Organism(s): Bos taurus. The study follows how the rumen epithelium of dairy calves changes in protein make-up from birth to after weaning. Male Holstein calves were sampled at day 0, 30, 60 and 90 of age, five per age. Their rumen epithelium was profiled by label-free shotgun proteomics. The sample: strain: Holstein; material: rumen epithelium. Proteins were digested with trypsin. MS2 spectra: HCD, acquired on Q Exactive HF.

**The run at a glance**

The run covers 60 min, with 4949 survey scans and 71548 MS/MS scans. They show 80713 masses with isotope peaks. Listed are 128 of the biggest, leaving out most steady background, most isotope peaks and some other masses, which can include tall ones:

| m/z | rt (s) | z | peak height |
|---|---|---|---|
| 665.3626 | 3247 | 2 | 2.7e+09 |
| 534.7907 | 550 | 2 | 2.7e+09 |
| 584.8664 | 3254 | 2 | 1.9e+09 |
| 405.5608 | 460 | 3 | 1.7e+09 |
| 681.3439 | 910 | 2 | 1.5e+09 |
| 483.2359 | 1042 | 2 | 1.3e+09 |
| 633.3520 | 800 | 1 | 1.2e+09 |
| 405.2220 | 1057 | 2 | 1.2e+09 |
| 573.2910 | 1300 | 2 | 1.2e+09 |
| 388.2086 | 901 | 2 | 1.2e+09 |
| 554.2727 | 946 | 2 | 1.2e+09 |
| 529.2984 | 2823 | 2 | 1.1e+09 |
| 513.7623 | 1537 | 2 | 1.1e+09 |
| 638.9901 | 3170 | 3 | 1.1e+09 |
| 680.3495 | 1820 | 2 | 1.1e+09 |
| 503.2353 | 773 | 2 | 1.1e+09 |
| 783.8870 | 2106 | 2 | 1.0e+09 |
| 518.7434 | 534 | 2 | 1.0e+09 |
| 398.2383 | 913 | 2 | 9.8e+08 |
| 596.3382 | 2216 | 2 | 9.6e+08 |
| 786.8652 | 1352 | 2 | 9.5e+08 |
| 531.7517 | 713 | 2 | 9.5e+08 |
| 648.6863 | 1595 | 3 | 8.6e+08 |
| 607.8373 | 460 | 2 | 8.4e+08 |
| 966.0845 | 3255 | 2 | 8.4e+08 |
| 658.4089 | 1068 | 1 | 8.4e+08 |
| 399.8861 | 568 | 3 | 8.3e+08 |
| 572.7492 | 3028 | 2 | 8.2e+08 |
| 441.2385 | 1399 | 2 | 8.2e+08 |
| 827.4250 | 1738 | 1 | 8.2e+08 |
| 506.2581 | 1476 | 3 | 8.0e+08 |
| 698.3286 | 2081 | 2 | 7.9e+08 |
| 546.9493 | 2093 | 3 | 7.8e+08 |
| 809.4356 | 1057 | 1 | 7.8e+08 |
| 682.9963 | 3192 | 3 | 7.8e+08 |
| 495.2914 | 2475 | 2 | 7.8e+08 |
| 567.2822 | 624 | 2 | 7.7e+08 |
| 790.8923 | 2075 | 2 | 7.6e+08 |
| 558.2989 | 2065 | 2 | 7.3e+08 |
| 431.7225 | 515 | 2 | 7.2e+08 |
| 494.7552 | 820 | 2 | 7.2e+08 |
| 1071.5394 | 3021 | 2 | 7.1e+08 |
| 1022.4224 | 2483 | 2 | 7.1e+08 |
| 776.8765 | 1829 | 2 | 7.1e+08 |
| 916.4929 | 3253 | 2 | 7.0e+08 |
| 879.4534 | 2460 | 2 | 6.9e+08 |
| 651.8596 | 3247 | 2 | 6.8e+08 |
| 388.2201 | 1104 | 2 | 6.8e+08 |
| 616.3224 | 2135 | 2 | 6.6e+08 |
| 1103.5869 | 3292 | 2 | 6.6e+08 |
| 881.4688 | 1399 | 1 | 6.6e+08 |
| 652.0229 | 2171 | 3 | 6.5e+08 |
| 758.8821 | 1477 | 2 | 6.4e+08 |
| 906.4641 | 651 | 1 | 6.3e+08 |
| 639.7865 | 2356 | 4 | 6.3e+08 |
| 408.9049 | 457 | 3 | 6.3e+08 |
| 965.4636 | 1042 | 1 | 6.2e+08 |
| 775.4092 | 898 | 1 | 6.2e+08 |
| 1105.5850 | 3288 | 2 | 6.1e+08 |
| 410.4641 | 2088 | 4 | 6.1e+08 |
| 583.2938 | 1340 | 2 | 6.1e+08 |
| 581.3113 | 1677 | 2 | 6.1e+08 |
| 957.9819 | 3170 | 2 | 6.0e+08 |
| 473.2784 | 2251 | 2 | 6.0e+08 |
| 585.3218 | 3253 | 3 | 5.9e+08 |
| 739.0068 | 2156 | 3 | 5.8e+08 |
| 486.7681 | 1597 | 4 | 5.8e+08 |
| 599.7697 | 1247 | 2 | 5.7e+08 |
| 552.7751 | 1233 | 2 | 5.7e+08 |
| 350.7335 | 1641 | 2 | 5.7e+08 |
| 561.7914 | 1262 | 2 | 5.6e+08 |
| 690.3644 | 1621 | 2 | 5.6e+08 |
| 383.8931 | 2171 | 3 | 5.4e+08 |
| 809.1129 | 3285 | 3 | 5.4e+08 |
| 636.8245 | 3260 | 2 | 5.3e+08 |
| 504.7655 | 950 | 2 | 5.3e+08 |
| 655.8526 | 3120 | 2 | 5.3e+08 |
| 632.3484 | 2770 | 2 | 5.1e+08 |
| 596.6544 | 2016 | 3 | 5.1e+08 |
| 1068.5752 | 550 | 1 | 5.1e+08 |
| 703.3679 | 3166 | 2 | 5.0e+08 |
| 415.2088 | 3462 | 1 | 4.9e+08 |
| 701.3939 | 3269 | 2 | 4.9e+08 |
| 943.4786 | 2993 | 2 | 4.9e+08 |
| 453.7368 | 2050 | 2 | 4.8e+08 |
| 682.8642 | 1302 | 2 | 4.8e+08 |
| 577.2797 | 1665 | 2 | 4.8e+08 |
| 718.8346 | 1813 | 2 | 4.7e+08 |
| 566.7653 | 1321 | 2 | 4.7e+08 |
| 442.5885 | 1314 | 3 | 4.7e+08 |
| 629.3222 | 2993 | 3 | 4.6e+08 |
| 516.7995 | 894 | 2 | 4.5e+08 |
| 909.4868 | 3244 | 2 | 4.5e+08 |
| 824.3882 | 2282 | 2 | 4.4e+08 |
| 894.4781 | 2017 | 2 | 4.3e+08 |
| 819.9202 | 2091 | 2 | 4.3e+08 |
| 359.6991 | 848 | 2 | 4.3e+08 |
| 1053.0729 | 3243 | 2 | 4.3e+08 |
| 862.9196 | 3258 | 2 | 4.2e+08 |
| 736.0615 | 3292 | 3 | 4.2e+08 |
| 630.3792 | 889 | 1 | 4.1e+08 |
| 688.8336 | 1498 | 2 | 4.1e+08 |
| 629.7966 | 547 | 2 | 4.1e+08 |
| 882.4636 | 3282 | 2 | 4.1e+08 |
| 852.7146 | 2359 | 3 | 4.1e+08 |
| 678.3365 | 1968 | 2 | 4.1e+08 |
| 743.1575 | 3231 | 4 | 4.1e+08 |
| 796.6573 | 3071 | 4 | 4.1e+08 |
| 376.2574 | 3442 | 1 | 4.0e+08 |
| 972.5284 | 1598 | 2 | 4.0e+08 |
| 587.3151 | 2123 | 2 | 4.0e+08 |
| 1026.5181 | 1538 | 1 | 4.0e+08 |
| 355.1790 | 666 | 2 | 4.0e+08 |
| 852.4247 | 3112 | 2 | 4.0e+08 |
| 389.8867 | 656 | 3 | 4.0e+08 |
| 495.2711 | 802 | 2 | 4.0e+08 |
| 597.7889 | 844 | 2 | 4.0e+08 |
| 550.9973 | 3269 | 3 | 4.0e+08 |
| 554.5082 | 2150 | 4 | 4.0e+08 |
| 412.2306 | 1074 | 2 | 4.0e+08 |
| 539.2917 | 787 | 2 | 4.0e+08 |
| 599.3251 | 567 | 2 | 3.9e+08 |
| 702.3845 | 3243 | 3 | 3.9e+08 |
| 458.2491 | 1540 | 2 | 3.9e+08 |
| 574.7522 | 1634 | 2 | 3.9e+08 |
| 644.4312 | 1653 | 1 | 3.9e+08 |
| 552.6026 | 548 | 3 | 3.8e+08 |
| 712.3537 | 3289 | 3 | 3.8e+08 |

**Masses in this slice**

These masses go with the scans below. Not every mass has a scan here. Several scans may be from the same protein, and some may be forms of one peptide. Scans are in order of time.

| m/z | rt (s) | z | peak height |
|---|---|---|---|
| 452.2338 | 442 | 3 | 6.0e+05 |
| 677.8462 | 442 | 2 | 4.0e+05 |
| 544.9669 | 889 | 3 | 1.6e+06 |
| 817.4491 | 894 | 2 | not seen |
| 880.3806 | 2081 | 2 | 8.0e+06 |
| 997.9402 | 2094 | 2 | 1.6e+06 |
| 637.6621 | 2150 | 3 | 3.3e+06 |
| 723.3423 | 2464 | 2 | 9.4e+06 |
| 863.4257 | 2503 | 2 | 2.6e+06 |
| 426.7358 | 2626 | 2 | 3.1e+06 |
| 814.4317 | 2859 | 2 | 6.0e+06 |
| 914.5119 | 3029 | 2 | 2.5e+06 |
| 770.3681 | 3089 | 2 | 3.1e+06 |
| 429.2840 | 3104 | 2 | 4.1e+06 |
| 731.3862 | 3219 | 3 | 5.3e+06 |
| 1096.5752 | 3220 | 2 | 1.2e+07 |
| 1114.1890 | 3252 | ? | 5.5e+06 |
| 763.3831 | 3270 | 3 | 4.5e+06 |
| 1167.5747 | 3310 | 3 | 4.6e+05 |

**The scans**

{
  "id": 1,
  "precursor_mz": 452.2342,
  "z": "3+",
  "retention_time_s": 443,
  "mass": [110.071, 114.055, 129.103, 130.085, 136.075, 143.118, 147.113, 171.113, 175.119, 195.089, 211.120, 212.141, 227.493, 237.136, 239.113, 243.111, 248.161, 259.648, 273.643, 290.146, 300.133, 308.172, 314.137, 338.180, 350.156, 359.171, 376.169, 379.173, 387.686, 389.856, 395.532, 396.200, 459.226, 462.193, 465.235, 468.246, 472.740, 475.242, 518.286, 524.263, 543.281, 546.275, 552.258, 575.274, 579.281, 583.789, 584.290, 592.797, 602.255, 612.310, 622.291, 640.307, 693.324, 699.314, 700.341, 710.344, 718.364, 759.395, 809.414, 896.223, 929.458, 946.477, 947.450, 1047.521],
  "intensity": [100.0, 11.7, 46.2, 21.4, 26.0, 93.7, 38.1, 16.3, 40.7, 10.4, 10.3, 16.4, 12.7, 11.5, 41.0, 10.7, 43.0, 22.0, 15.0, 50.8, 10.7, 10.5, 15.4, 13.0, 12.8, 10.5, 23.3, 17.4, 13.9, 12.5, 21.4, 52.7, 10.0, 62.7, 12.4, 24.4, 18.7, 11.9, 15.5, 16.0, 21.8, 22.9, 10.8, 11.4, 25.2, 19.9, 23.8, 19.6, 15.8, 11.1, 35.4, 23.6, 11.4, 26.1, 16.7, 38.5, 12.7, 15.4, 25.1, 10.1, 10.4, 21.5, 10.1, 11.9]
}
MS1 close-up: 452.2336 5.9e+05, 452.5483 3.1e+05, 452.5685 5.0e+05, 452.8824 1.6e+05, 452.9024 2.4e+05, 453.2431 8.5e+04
Ranking:
1) AVHTHVNQGYTK	very high
Peak labels: 110.071: imm H; 129.103: y1-H2O; 130.085: y1-NH3; 136.075: imm Y; 143.118: a2; 147.113: y1; 171.113: b2; 211.120: HT-CO internal; 237.136: VH internal; 239.113: HT internal; 248.161: y2; 273.643: b5++; 290.146: y5-NH3++; 300.133: NQG internal; 308.172: b3; 338.180: VHT internal; 395.532: y10+++; 465.235: y8-NH3++; 468.246: y4; 472.740: b9++; 475.242: VHTH internal; 518.286: a5; 524.263: y9++; 546.275: b5; 579.281: y5-NH3; 583.789: y10-H2O++; 584.290: y10-H2O++ isotope; 592.797: y10++; 693.324: y6-NH3; 710.344: y6; 759.395: b7; 809.414: y7; 929.458: y8-NH3; 946.477: y8; 1047.521: y9

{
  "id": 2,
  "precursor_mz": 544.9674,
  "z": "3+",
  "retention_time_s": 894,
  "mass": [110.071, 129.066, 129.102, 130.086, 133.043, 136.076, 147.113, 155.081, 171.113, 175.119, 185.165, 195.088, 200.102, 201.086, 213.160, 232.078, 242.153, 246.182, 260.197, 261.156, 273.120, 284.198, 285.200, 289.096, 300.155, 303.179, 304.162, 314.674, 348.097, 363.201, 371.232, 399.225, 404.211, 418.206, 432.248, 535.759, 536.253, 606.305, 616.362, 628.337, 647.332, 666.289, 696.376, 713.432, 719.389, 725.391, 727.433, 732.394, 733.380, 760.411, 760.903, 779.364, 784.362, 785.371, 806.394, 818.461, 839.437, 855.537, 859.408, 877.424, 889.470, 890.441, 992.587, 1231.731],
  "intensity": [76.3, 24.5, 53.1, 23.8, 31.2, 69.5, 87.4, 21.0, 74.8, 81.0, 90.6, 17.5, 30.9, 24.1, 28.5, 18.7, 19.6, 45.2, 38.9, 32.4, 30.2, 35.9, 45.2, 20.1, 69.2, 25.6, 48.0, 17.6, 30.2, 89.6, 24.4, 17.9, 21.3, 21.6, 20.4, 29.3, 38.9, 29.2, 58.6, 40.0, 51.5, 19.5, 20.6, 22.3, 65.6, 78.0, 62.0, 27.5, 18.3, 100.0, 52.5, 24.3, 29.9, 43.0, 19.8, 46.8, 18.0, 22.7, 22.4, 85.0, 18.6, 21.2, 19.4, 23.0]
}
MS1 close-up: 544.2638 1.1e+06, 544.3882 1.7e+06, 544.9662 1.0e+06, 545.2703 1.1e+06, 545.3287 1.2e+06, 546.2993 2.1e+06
Ranking:
1) IGAC[Carbamidomethyl]PAAHKPLLGAEK	very high
Peak labels: 110.071: imm H; 129.102: y1-H2O; 130.086: y1-NH3; 133.043: imm C(cam); 147.113: y1; 171.113: b2; 242.153: b3; 284.198: LLG internal; 289.096: GAC[Carbamidomethyl] internal; 404.211: y4; 616.362: y12++; 696.376: y13++; 727.433: y7; 760.411: y15++; 855.537: y8; 992.587: y9; 1231.731: y12

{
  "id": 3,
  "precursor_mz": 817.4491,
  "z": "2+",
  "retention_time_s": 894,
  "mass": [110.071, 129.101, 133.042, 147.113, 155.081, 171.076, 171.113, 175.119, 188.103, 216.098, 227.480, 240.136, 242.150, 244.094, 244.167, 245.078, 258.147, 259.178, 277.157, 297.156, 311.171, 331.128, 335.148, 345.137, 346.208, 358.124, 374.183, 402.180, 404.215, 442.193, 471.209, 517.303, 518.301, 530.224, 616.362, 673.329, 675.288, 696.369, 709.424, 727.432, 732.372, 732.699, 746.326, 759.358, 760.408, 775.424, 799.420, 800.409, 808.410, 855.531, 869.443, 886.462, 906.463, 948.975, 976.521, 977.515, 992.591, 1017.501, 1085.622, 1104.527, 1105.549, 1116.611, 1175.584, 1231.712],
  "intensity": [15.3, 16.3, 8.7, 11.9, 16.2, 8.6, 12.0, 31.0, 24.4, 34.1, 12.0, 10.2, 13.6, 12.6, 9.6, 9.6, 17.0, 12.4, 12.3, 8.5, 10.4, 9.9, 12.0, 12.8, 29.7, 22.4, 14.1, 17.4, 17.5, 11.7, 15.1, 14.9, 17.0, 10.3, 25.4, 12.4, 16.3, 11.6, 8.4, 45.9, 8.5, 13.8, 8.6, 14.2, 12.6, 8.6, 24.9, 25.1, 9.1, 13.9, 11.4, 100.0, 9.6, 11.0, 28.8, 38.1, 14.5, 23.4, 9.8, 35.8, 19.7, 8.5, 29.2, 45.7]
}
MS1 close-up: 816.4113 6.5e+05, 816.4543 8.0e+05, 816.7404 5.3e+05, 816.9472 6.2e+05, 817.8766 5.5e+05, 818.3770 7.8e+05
Ranking:
1) IGAC[Carbamidomethyl]PAAHKPLLGAEK with an M+1 precursor	very high
Peak labels: 110.071: imm H; 129.101: y1-H2O; 133.042: imm C(cam); 147.113: y1; 171.113: b2; 240.136: PAA internal; 242.150: b3; 258.147: y2-H2O; 374.183: a4; 402.180: b4; 404.215: y4; 517.303: y5; 616.362: y12++; 709.424: y7-H2O; 727.432: y7; 760.408: y15++; 855.531: y8; 906.463: b9; 992.591: y9; 1116.611: b11; 1231.712: y12

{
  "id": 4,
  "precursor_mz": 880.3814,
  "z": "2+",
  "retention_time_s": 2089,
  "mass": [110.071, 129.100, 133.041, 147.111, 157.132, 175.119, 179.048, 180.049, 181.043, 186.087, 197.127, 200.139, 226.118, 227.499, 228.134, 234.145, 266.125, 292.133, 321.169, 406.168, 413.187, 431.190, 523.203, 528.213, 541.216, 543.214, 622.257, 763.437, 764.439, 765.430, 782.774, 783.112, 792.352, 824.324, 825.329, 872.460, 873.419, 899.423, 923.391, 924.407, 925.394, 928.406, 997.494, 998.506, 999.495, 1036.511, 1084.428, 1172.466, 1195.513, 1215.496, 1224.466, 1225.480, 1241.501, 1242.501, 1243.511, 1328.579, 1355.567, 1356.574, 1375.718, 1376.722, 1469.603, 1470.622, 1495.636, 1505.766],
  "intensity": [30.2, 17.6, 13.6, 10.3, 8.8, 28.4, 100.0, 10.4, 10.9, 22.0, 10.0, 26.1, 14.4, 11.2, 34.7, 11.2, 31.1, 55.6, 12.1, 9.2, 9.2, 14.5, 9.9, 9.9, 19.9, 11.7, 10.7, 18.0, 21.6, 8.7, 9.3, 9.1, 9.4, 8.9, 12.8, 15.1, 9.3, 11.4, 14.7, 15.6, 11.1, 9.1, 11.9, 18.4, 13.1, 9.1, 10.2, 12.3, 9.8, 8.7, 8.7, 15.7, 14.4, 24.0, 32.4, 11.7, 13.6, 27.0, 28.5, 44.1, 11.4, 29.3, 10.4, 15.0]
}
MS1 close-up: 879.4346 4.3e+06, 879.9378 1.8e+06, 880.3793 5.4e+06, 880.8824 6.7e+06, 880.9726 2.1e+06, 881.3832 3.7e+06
Ranking:
1) GQMSHPGEVC[Carbamidomethyl]SALNLC[Carbamidomethyl]	very high
Peak labels: 110.071: imm H; 133.041: imm C(cam); 179.048: y1; 186.087: b2; 292.133: y2; 406.168: y3; 523.203: b5-H2O; 541.216: b5; 824.324: b8; 923.391: b9; 1224.466: b12-NH3; 1241.501: b12

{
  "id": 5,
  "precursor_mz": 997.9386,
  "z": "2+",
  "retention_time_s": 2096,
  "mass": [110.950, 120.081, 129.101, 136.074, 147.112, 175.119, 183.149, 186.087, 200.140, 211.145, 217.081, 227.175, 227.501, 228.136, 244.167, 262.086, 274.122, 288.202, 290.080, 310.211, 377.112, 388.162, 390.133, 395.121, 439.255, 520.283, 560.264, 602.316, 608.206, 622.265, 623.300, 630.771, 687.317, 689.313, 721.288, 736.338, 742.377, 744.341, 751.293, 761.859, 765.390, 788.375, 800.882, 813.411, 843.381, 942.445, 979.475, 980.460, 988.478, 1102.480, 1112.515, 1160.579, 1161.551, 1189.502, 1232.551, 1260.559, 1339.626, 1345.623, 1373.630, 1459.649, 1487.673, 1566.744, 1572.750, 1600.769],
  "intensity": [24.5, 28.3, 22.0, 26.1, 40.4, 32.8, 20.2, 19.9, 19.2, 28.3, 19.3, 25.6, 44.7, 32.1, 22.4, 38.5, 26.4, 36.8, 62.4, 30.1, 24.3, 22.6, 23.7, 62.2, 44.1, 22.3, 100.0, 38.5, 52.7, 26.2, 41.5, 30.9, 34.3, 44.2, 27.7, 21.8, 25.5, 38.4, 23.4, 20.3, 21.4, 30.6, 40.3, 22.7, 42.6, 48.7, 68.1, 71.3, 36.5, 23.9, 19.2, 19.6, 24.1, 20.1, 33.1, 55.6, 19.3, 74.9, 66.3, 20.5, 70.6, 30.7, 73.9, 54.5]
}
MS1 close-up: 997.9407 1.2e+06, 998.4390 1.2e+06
Ranking:
1) GQMSRPGEVC[Carbamidomethyl]SALNLC[Carbamidomethyl]ES	very high
Peak labels: 186.087: b2; 217.081: y2-H2O; 377.112: y3-H2O; 388.162: NLC[Carbamidomethyl] internal; 395.121: y3; 560.264: b5; 622.265: b12-NH3++; 630.771: b12++; 687.317: b13++; 744.341: b14++; 800.882: b15++; 843.381: b8; 942.445: b9; 1102.480: b10; 1189.502: b11; 1232.551: a12; 1260.559: b12; 1373.630: b13; 1487.673: b14; 1600.769: b15

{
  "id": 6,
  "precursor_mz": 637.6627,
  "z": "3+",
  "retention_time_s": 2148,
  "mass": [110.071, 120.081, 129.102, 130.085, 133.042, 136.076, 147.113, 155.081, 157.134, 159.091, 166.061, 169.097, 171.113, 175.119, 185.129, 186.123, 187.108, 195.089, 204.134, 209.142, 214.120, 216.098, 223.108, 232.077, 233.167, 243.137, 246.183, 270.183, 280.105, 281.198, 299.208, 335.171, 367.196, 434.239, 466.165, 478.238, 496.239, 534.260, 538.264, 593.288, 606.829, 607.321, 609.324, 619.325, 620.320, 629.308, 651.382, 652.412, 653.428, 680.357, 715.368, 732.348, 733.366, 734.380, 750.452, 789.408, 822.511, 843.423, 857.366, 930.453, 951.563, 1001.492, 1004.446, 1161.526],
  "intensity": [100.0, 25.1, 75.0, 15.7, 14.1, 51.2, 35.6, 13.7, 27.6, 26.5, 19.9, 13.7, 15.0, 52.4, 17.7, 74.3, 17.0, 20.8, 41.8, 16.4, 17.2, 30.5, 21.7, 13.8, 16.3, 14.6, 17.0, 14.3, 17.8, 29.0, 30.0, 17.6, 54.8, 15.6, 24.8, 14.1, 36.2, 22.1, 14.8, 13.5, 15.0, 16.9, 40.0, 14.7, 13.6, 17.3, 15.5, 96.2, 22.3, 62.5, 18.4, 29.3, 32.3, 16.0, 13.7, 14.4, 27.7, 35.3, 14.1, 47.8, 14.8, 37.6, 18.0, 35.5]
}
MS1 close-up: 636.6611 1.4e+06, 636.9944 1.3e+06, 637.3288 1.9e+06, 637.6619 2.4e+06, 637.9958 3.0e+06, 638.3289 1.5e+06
Ranking:
1) GKLPGPTVC[Carbamidomethyl]ASYALEYGK	very high
Peak labels: 129.102: y1-H2O; 130.085: y1-NH3; 133.042: imm C(cam); 136.076: imm Y; 147.113: y1; 169.097: b2-NH3; 186.123: b2; 187.108: y2-NH3; 204.134: y2; 281.198: b3-H2O; 299.208: b3; 367.196: y3; 496.239: y4; 538.264: y15+++; 609.324: y5; 651.382: b7; 680.357: y6; 750.452: b8; 843.423: y7; 930.453: y8; 1001.492: y9; 1161.526: y10

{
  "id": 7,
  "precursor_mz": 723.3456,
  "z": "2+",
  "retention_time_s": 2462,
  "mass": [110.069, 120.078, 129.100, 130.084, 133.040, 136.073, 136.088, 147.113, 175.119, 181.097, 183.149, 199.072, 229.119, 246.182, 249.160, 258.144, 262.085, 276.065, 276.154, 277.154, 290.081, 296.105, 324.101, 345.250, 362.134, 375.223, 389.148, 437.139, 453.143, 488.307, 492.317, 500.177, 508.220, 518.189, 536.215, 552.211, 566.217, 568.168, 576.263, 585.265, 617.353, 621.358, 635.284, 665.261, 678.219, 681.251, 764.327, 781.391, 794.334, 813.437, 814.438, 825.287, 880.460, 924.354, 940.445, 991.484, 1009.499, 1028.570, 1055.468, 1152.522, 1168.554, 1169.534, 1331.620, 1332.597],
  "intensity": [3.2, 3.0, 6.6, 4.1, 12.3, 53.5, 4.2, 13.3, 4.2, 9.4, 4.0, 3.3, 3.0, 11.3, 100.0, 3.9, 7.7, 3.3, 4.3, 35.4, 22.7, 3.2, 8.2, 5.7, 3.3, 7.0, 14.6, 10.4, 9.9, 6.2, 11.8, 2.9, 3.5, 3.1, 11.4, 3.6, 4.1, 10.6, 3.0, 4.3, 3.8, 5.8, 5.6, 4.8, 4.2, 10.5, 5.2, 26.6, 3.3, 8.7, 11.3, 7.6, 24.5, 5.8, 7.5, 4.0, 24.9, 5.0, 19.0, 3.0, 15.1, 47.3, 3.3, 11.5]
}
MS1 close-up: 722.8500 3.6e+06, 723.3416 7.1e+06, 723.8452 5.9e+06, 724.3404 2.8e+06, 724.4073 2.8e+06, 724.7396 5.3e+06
Ranking:
1) IYC[Carbamidomethyl]EVC[Carbamidomethyl]EFVVK	very high
Peak labels: 120.078: imm F; 136.073: imm Y; 147.113: y1; 229.119: EV internal; 246.182: y2; 249.160: a2; 262.085: C[Carbamidomethyl]E-CO internal; 277.154: b2; 290.081: C[Carbamidomethyl]E internal; 296.105: YC[Carbamidomethyl]-CO internal; 324.101: YC[Carbamidomethyl] internal; 345.250: y3; 389.148: C[Carbamidomethyl]EV internal; 453.143: YC[Carbamidomethyl]E internal; 492.317: y4; 518.189: EVC[Carbamidomethyl]E internal; 536.215: VC[Carbamidomethyl]EF internal; 552.211: YC[Carbamidomethyl]EV internal; 576.263: y9-H2O++; 585.265: y9++; 621.358: y5; 781.391: y6; 880.460: y7; 991.484: y8-H2O; 1009.499: y8; 1169.534: y9; 1332.597: y10

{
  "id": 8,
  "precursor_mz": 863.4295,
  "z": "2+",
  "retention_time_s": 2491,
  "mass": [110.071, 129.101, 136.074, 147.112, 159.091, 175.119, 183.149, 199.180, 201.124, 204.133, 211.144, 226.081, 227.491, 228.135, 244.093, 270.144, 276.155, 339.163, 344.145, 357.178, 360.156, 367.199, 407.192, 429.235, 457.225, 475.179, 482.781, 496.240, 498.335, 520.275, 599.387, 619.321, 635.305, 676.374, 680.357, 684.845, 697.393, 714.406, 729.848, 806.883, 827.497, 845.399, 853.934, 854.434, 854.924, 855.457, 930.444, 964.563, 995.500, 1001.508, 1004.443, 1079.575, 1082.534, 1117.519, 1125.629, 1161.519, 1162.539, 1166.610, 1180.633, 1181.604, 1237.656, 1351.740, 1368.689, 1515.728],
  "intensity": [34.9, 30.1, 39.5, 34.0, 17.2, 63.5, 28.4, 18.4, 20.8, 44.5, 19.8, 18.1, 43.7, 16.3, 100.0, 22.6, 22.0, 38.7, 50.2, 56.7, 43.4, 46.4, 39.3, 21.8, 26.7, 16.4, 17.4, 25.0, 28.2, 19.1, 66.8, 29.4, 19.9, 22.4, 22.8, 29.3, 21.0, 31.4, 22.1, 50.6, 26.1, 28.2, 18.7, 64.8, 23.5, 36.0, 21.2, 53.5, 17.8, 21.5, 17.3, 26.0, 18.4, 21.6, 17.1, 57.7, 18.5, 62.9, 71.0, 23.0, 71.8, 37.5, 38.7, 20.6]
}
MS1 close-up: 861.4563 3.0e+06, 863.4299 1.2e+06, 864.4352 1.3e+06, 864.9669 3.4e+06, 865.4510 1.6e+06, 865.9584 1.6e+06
Against scan 6, the neutral mass is about 185.12 Da lighter. Shared peaks include scan 6's y1, y2, y3, y4, y6, y8, y9 and y10.
Ranking:
1) LPGPTVC[Carbamidomethyl]ASYALEYGK	very high
Peak labels: 129.101: y1-H2O; 136.074: imm Y; 147.112: y1; 183.149: a2; 204.133: y2; 211.144: b2; 367.199: y3; 457.225: y8-NH3++; 496.240: y4; 680.357: y6; 729.848: y13++; 806.883: y15++; 854.434: prec-H2O++; 854.924: prec-NH3++; 930.444: y8; 1001.508: y9; 1117.519: b11; 1161.519: y10; 1515.728: y14
Probable co-eluting peptide: ENLMASDHLDTPLLR, charge 2, m/z 862.94; its peaks: 175.119: y1; 244.093: b2; 357.178: b3; 498.335: y4; 599.387: y5; 827.497: y7; 1079.575: y9; 1166.610: y10; 1237.656: y11; 1368.689: y12

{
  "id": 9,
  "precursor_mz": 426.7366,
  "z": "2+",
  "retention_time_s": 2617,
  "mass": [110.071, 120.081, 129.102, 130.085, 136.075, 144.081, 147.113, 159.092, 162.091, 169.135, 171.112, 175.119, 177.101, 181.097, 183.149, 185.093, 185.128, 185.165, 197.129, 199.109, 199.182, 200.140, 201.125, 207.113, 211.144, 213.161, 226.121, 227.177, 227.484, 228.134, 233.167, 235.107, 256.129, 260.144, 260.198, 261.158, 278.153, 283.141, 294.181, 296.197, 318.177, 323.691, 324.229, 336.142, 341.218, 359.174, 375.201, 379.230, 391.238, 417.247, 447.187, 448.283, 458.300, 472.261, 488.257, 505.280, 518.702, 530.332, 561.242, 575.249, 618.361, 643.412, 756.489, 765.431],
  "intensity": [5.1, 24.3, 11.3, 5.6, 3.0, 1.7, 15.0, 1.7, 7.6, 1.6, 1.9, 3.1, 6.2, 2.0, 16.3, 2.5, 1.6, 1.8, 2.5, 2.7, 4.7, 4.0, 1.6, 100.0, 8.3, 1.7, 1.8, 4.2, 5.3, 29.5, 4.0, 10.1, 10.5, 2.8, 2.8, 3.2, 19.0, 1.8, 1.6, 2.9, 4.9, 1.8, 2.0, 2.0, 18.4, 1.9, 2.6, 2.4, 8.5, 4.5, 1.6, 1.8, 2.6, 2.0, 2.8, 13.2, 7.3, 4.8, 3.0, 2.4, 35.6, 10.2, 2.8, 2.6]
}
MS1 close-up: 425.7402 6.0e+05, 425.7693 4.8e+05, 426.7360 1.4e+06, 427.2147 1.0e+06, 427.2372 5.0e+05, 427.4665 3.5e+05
Ranking:
1) SFLNLMK	very high
Peak labels: 120.081: imm F; 129.102: y1-H2O; 130.085: y1-NH3; 147.113: y1; 200.140: LN-CO internal; 207.113: a2; 228.134: LN internal; 233.167: FL-CO internal; 235.107: b2; 260.144: y2-H2O; 261.158: FL internal; 278.153: y2; 341.218: LNL internal; 359.174: NLM internal; 375.201: FLN internal; 391.238: y3; 472.261: LNLM internal; 488.257: y4-NH3; 505.280: y4; 618.361: y5; 765.431: y6

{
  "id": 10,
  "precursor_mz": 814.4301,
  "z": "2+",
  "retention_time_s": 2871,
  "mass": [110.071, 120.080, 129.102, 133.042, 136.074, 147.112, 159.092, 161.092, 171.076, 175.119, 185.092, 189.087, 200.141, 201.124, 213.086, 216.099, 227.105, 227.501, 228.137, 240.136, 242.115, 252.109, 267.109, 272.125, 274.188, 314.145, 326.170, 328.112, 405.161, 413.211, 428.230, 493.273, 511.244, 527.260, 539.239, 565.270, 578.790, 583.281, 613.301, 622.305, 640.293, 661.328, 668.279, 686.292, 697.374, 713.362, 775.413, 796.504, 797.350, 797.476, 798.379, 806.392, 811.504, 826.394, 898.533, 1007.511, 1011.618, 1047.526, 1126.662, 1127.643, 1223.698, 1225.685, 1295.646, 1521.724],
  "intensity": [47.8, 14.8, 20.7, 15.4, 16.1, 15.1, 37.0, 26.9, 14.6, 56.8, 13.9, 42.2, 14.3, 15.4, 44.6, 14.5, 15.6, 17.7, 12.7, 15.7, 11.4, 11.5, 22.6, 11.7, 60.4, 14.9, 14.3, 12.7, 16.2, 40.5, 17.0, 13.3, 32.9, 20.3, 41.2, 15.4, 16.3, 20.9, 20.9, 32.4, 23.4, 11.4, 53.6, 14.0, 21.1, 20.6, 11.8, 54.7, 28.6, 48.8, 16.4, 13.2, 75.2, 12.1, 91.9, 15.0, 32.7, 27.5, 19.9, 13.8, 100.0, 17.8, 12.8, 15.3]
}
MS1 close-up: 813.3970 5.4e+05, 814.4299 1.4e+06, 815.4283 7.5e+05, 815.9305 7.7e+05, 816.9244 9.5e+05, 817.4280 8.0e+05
Ranking:
1) TSTDPDISPVLLDVR	very high
Peak labels: 161.092: a2; 171.076: b2-H2O; 175.119: y1; 189.087: b2; 272.125: b3-H2O; 274.188: y2; 326.170: PDI internal; 328.112: DPD internal; 405.161: b4; 811.504: y7; 898.533: y8; 1011.618: y9; 1223.698: y11

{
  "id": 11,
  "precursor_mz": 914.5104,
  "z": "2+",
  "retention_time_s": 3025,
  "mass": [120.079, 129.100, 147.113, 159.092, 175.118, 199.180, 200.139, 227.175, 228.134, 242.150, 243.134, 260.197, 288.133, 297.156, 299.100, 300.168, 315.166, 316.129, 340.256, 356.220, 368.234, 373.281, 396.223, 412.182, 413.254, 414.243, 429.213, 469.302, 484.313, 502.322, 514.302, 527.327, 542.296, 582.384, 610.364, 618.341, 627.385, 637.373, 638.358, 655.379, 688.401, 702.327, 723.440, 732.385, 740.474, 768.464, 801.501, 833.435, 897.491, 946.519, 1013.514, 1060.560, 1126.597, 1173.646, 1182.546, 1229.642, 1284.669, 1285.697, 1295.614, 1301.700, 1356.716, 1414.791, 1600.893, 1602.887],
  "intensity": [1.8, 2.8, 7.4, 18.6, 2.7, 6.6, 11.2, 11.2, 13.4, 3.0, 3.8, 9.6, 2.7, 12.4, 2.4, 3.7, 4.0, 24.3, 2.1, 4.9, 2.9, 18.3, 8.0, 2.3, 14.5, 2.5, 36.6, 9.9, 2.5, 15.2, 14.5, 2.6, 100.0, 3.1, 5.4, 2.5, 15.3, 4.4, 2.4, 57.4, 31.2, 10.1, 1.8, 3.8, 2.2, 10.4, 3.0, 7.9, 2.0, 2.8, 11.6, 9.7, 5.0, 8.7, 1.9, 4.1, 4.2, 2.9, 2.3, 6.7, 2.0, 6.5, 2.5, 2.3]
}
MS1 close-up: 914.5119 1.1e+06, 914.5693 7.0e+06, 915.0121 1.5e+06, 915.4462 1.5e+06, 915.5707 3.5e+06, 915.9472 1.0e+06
Ranking:
1) NLSVLQLNITNTQEIK	very high
Peak labels: 147.113: y1; 200.139: a2; 228.134: b2; 260.197: y2; 297.156: b3-H2O; 315.166: b3; 396.223: b4-H2O; 618.341: y5; 627.385: a6; 637.373: b6-H2O; 638.358: b6-NH3; 655.379: b6; 732.385: y6; 768.464: b7; 833.435: y7; 946.519: y8; 1060.560: y9; 1173.646: y10; 1284.669: y11-NH3; 1301.700: y11; 1414.791: y12; 1600.893: y14

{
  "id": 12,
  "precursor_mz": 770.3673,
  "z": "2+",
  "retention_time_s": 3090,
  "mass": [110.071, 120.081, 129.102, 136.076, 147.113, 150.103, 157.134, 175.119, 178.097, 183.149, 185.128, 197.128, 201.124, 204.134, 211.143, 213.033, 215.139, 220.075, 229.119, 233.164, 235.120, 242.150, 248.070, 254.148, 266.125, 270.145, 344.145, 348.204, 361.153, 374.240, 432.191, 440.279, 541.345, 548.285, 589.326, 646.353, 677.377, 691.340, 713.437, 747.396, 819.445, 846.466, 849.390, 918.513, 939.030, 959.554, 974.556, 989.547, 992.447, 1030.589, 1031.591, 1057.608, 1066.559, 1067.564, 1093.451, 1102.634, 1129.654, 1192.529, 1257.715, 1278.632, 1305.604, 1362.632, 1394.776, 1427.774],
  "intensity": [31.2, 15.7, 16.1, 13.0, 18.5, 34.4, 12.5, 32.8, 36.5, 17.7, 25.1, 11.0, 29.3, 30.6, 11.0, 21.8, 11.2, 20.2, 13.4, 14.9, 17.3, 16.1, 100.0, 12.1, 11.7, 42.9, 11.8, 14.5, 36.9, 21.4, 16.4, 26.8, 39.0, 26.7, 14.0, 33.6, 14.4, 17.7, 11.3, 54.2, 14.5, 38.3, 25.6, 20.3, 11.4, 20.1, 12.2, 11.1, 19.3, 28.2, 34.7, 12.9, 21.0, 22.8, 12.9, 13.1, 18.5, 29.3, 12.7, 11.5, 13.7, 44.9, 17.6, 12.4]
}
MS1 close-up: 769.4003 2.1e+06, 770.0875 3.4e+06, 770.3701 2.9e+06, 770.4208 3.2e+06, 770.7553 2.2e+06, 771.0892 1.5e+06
Ranking: no peptide assigned

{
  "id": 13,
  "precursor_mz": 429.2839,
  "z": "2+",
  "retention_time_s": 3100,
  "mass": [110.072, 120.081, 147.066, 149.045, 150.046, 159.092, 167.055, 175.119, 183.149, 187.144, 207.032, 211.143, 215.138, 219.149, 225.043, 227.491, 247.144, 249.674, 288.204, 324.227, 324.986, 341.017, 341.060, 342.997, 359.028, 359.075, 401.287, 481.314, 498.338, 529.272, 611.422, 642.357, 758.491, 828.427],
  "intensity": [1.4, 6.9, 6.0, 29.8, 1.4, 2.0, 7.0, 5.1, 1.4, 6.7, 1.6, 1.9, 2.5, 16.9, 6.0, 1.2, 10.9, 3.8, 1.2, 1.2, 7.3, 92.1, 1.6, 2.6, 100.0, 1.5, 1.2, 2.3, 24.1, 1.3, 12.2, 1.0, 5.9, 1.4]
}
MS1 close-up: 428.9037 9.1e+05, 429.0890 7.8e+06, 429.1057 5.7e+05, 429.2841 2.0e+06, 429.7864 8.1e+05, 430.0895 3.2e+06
Ranking:
1) VFLPLLR	very high
Peak labels: 120.081: imm F; 175.119: y1; 219.149: a2; 247.144: b2; 249.674: y4++; 288.204: y2; 324.227: LPL internal; 401.287: y3; 481.314: y4-NH3; 498.338: y4; 611.422: y5; 758.491: y6

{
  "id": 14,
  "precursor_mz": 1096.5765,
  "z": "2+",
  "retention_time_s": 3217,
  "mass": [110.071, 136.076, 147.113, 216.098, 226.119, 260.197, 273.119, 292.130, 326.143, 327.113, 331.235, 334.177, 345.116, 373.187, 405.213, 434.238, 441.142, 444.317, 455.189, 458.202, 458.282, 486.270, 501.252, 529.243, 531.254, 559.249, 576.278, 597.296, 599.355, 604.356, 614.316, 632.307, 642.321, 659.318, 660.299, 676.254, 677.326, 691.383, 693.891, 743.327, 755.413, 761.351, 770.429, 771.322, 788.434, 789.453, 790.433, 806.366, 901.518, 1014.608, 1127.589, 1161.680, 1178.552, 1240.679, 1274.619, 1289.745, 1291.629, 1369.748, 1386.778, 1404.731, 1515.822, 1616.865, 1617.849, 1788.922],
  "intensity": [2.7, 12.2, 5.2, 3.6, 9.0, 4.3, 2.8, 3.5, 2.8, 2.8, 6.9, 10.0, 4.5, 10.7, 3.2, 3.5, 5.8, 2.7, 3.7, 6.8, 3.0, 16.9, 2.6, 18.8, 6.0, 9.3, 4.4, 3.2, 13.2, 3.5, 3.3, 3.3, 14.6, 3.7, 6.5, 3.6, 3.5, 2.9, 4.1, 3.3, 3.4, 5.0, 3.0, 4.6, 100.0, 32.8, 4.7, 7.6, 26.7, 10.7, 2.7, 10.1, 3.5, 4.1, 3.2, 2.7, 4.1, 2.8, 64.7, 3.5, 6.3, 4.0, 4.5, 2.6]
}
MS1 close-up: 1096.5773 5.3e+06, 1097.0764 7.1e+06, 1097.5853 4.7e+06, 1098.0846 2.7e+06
Ranking:
1) LGYAGNTEPQFIIPSC[Carbamidomethyl]IAIK	very high
Peak labels: 136.076: imm Y; 147.113: y1; 216.098: NT internal; 226.119: PQ internal; 260.197: y2; 273.119: GNT internal; 292.130: GYA internal; 331.235: y3; 334.177: b3; 373.187: PQF internal; 405.213: b4; 444.317: y4; 486.270: PQFI internal; 529.243: PSC[Carbamidomethyl]IA internal; 559.249: b6-NH3; 576.278: b6; 599.355: PQFII internal; 604.356: y5; 659.318: b7-H2O; 660.299: b7-NH3; 677.326: b7; 691.383: y6; 693.891: y12++; 770.429: y7-H2O; 788.434: y7; 806.366: b8; 901.518: y8; 1014.608: y9; 1161.680: y10; 1178.552: b11; 1274.619: b12-NH3; 1289.745: y11; 1291.629: b12; 1369.748: y12-NH3; 1386.778: y12; 1404.731: b13; 1515.822: y13; 1616.865: y14

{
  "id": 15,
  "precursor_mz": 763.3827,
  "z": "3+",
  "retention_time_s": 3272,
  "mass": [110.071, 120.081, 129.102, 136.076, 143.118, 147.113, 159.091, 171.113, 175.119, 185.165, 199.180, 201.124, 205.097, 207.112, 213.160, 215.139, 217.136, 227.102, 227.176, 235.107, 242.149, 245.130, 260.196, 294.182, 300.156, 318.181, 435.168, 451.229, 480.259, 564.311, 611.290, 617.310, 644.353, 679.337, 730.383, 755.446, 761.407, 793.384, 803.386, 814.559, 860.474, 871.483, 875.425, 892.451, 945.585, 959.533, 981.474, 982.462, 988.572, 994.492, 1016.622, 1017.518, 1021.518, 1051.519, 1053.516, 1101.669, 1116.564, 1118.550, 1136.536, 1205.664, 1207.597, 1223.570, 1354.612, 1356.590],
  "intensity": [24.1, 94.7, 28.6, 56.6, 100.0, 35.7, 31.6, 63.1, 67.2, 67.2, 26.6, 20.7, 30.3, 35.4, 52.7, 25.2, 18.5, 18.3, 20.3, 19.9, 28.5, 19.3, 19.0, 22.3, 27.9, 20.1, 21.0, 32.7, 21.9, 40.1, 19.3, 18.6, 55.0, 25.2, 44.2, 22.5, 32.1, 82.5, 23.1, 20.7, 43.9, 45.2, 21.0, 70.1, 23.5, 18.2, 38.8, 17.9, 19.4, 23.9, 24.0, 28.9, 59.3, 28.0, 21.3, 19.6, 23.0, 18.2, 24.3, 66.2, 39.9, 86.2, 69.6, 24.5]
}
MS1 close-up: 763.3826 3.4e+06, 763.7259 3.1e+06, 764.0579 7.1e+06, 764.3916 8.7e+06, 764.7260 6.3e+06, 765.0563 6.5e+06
Ranking:
1) TLHQGDSLEC[Carbamidomethyl]MAMTVQILLK	high
Peak labels: 110.071: imm H; 129.102: y1-H2O; 147.113: y1; 215.139: b2; 260.196: y2; 480.259: b4; 945.585: y8; 981.474: b9; 1016.622: y9

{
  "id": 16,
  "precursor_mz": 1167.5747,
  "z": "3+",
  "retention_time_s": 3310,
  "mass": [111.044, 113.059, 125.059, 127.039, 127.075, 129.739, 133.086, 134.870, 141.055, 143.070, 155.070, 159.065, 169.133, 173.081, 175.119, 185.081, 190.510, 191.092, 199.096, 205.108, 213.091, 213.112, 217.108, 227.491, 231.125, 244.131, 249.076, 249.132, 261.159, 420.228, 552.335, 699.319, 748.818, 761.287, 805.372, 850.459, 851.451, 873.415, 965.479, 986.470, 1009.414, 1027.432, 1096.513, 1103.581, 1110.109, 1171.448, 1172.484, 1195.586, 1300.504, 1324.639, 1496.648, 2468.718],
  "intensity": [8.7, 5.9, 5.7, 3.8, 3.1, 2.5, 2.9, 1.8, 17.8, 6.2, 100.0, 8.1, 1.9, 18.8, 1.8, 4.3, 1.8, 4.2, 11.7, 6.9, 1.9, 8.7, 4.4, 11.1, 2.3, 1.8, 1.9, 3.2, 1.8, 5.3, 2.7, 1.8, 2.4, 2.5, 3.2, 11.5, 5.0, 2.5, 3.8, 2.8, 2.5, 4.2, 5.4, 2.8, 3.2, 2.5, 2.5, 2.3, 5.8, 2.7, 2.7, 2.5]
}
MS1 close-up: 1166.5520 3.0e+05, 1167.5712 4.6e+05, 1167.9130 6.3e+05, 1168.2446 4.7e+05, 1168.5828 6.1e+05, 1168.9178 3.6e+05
Ranking:
1) QC[Carbamidomethyl]DQFVTEYEPVLIEILVEVMDPSFVC[Carbamidomethyl]LK	high
Peak labels: 420.228: y3; 761.287: b6-NH3; 850.459: y7; 965.479: y8; 1096.513: y9; 1195.586: y10; 1300.504: b10; 1324.639: y11; 1496.648: b12

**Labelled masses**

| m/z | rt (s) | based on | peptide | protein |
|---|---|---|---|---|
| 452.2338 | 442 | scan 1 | AVHTHVNQGYTK | NIPSNAP3A |
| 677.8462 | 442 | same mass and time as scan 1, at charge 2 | AVHTHVNQGYTK | NIPSNAP3A |
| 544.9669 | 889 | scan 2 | IGAC[Carbamidomethyl]PAAHKPLLGAEK | PSAP |
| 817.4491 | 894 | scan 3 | IGAC[Carbamidomethyl]PAAHKPLLGAEK with an M+1 precursor | PSAP |
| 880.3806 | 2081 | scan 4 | GQMSHPGEVC[Carbamidomethyl]SALNLC[Carbamidomethyl] | PSAP |
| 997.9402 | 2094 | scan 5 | GQMSRPGEVC[Carbamidomethyl]SALNLC[Carbamidomethyl]ES | a variant or close relative of PSAP |
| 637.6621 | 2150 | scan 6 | GKLPGPTVC[Carbamidomethyl]ASYALEYGK | APRT |
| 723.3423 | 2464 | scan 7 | IYC[Carbamidomethyl]EVC[Carbamidomethyl]EFVVK | PSAP |
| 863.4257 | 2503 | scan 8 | LPGPTVC[Carbamidomethyl]ASYALEYGK | APRT |
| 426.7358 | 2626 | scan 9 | SFLNLMK | HSD17B2 |
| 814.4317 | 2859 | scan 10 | TSTDPDISPVLLDVR | HSD17B2 |
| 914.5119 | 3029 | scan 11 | NLSVLQLNITNTQEIK | HSD17B2 |
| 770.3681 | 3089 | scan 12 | not assigned | - |
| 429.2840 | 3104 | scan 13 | VFLPLLR | HSD17B2 |
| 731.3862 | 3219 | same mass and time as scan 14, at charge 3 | LGYAGNTEPQFIIPSC[Carbamidomethyl]IAIK | ACTR3 |
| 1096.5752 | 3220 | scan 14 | LGYAGNTEPQFIIPSC[Carbamidomethyl]IAIK | ACTR3 |
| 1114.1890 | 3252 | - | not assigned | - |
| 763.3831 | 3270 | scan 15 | TLHQGDSLEC[Carbamidomethyl]MAMTVQILLK | COPE |
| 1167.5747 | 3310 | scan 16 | QC[Carbamidomethyl]DQFVTEYEPVLIEILVEVMDPSFVC[Carbamidomethyl]LK | PSAP |

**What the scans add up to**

- Scans 2, 3, 4, 5, 7 and 16: 5 peptides of Prosaposin (PSAP, P26779) or of its close relatives.
- Scans 6 and 8: 2 peptides of Adenine phosphoribosyltransferase (APRT, Q56JW4). These scans cover residues 90-107 of its 180 residues.
- Scans 9, 10, 11 and 13: 4 peptides of 17-beta hydroxysteroid dehydrogenase 2 (HSD17B2, Q0PHW6). These scans cover residues 132-147, 203-209 and 306-327 of its 388 residues.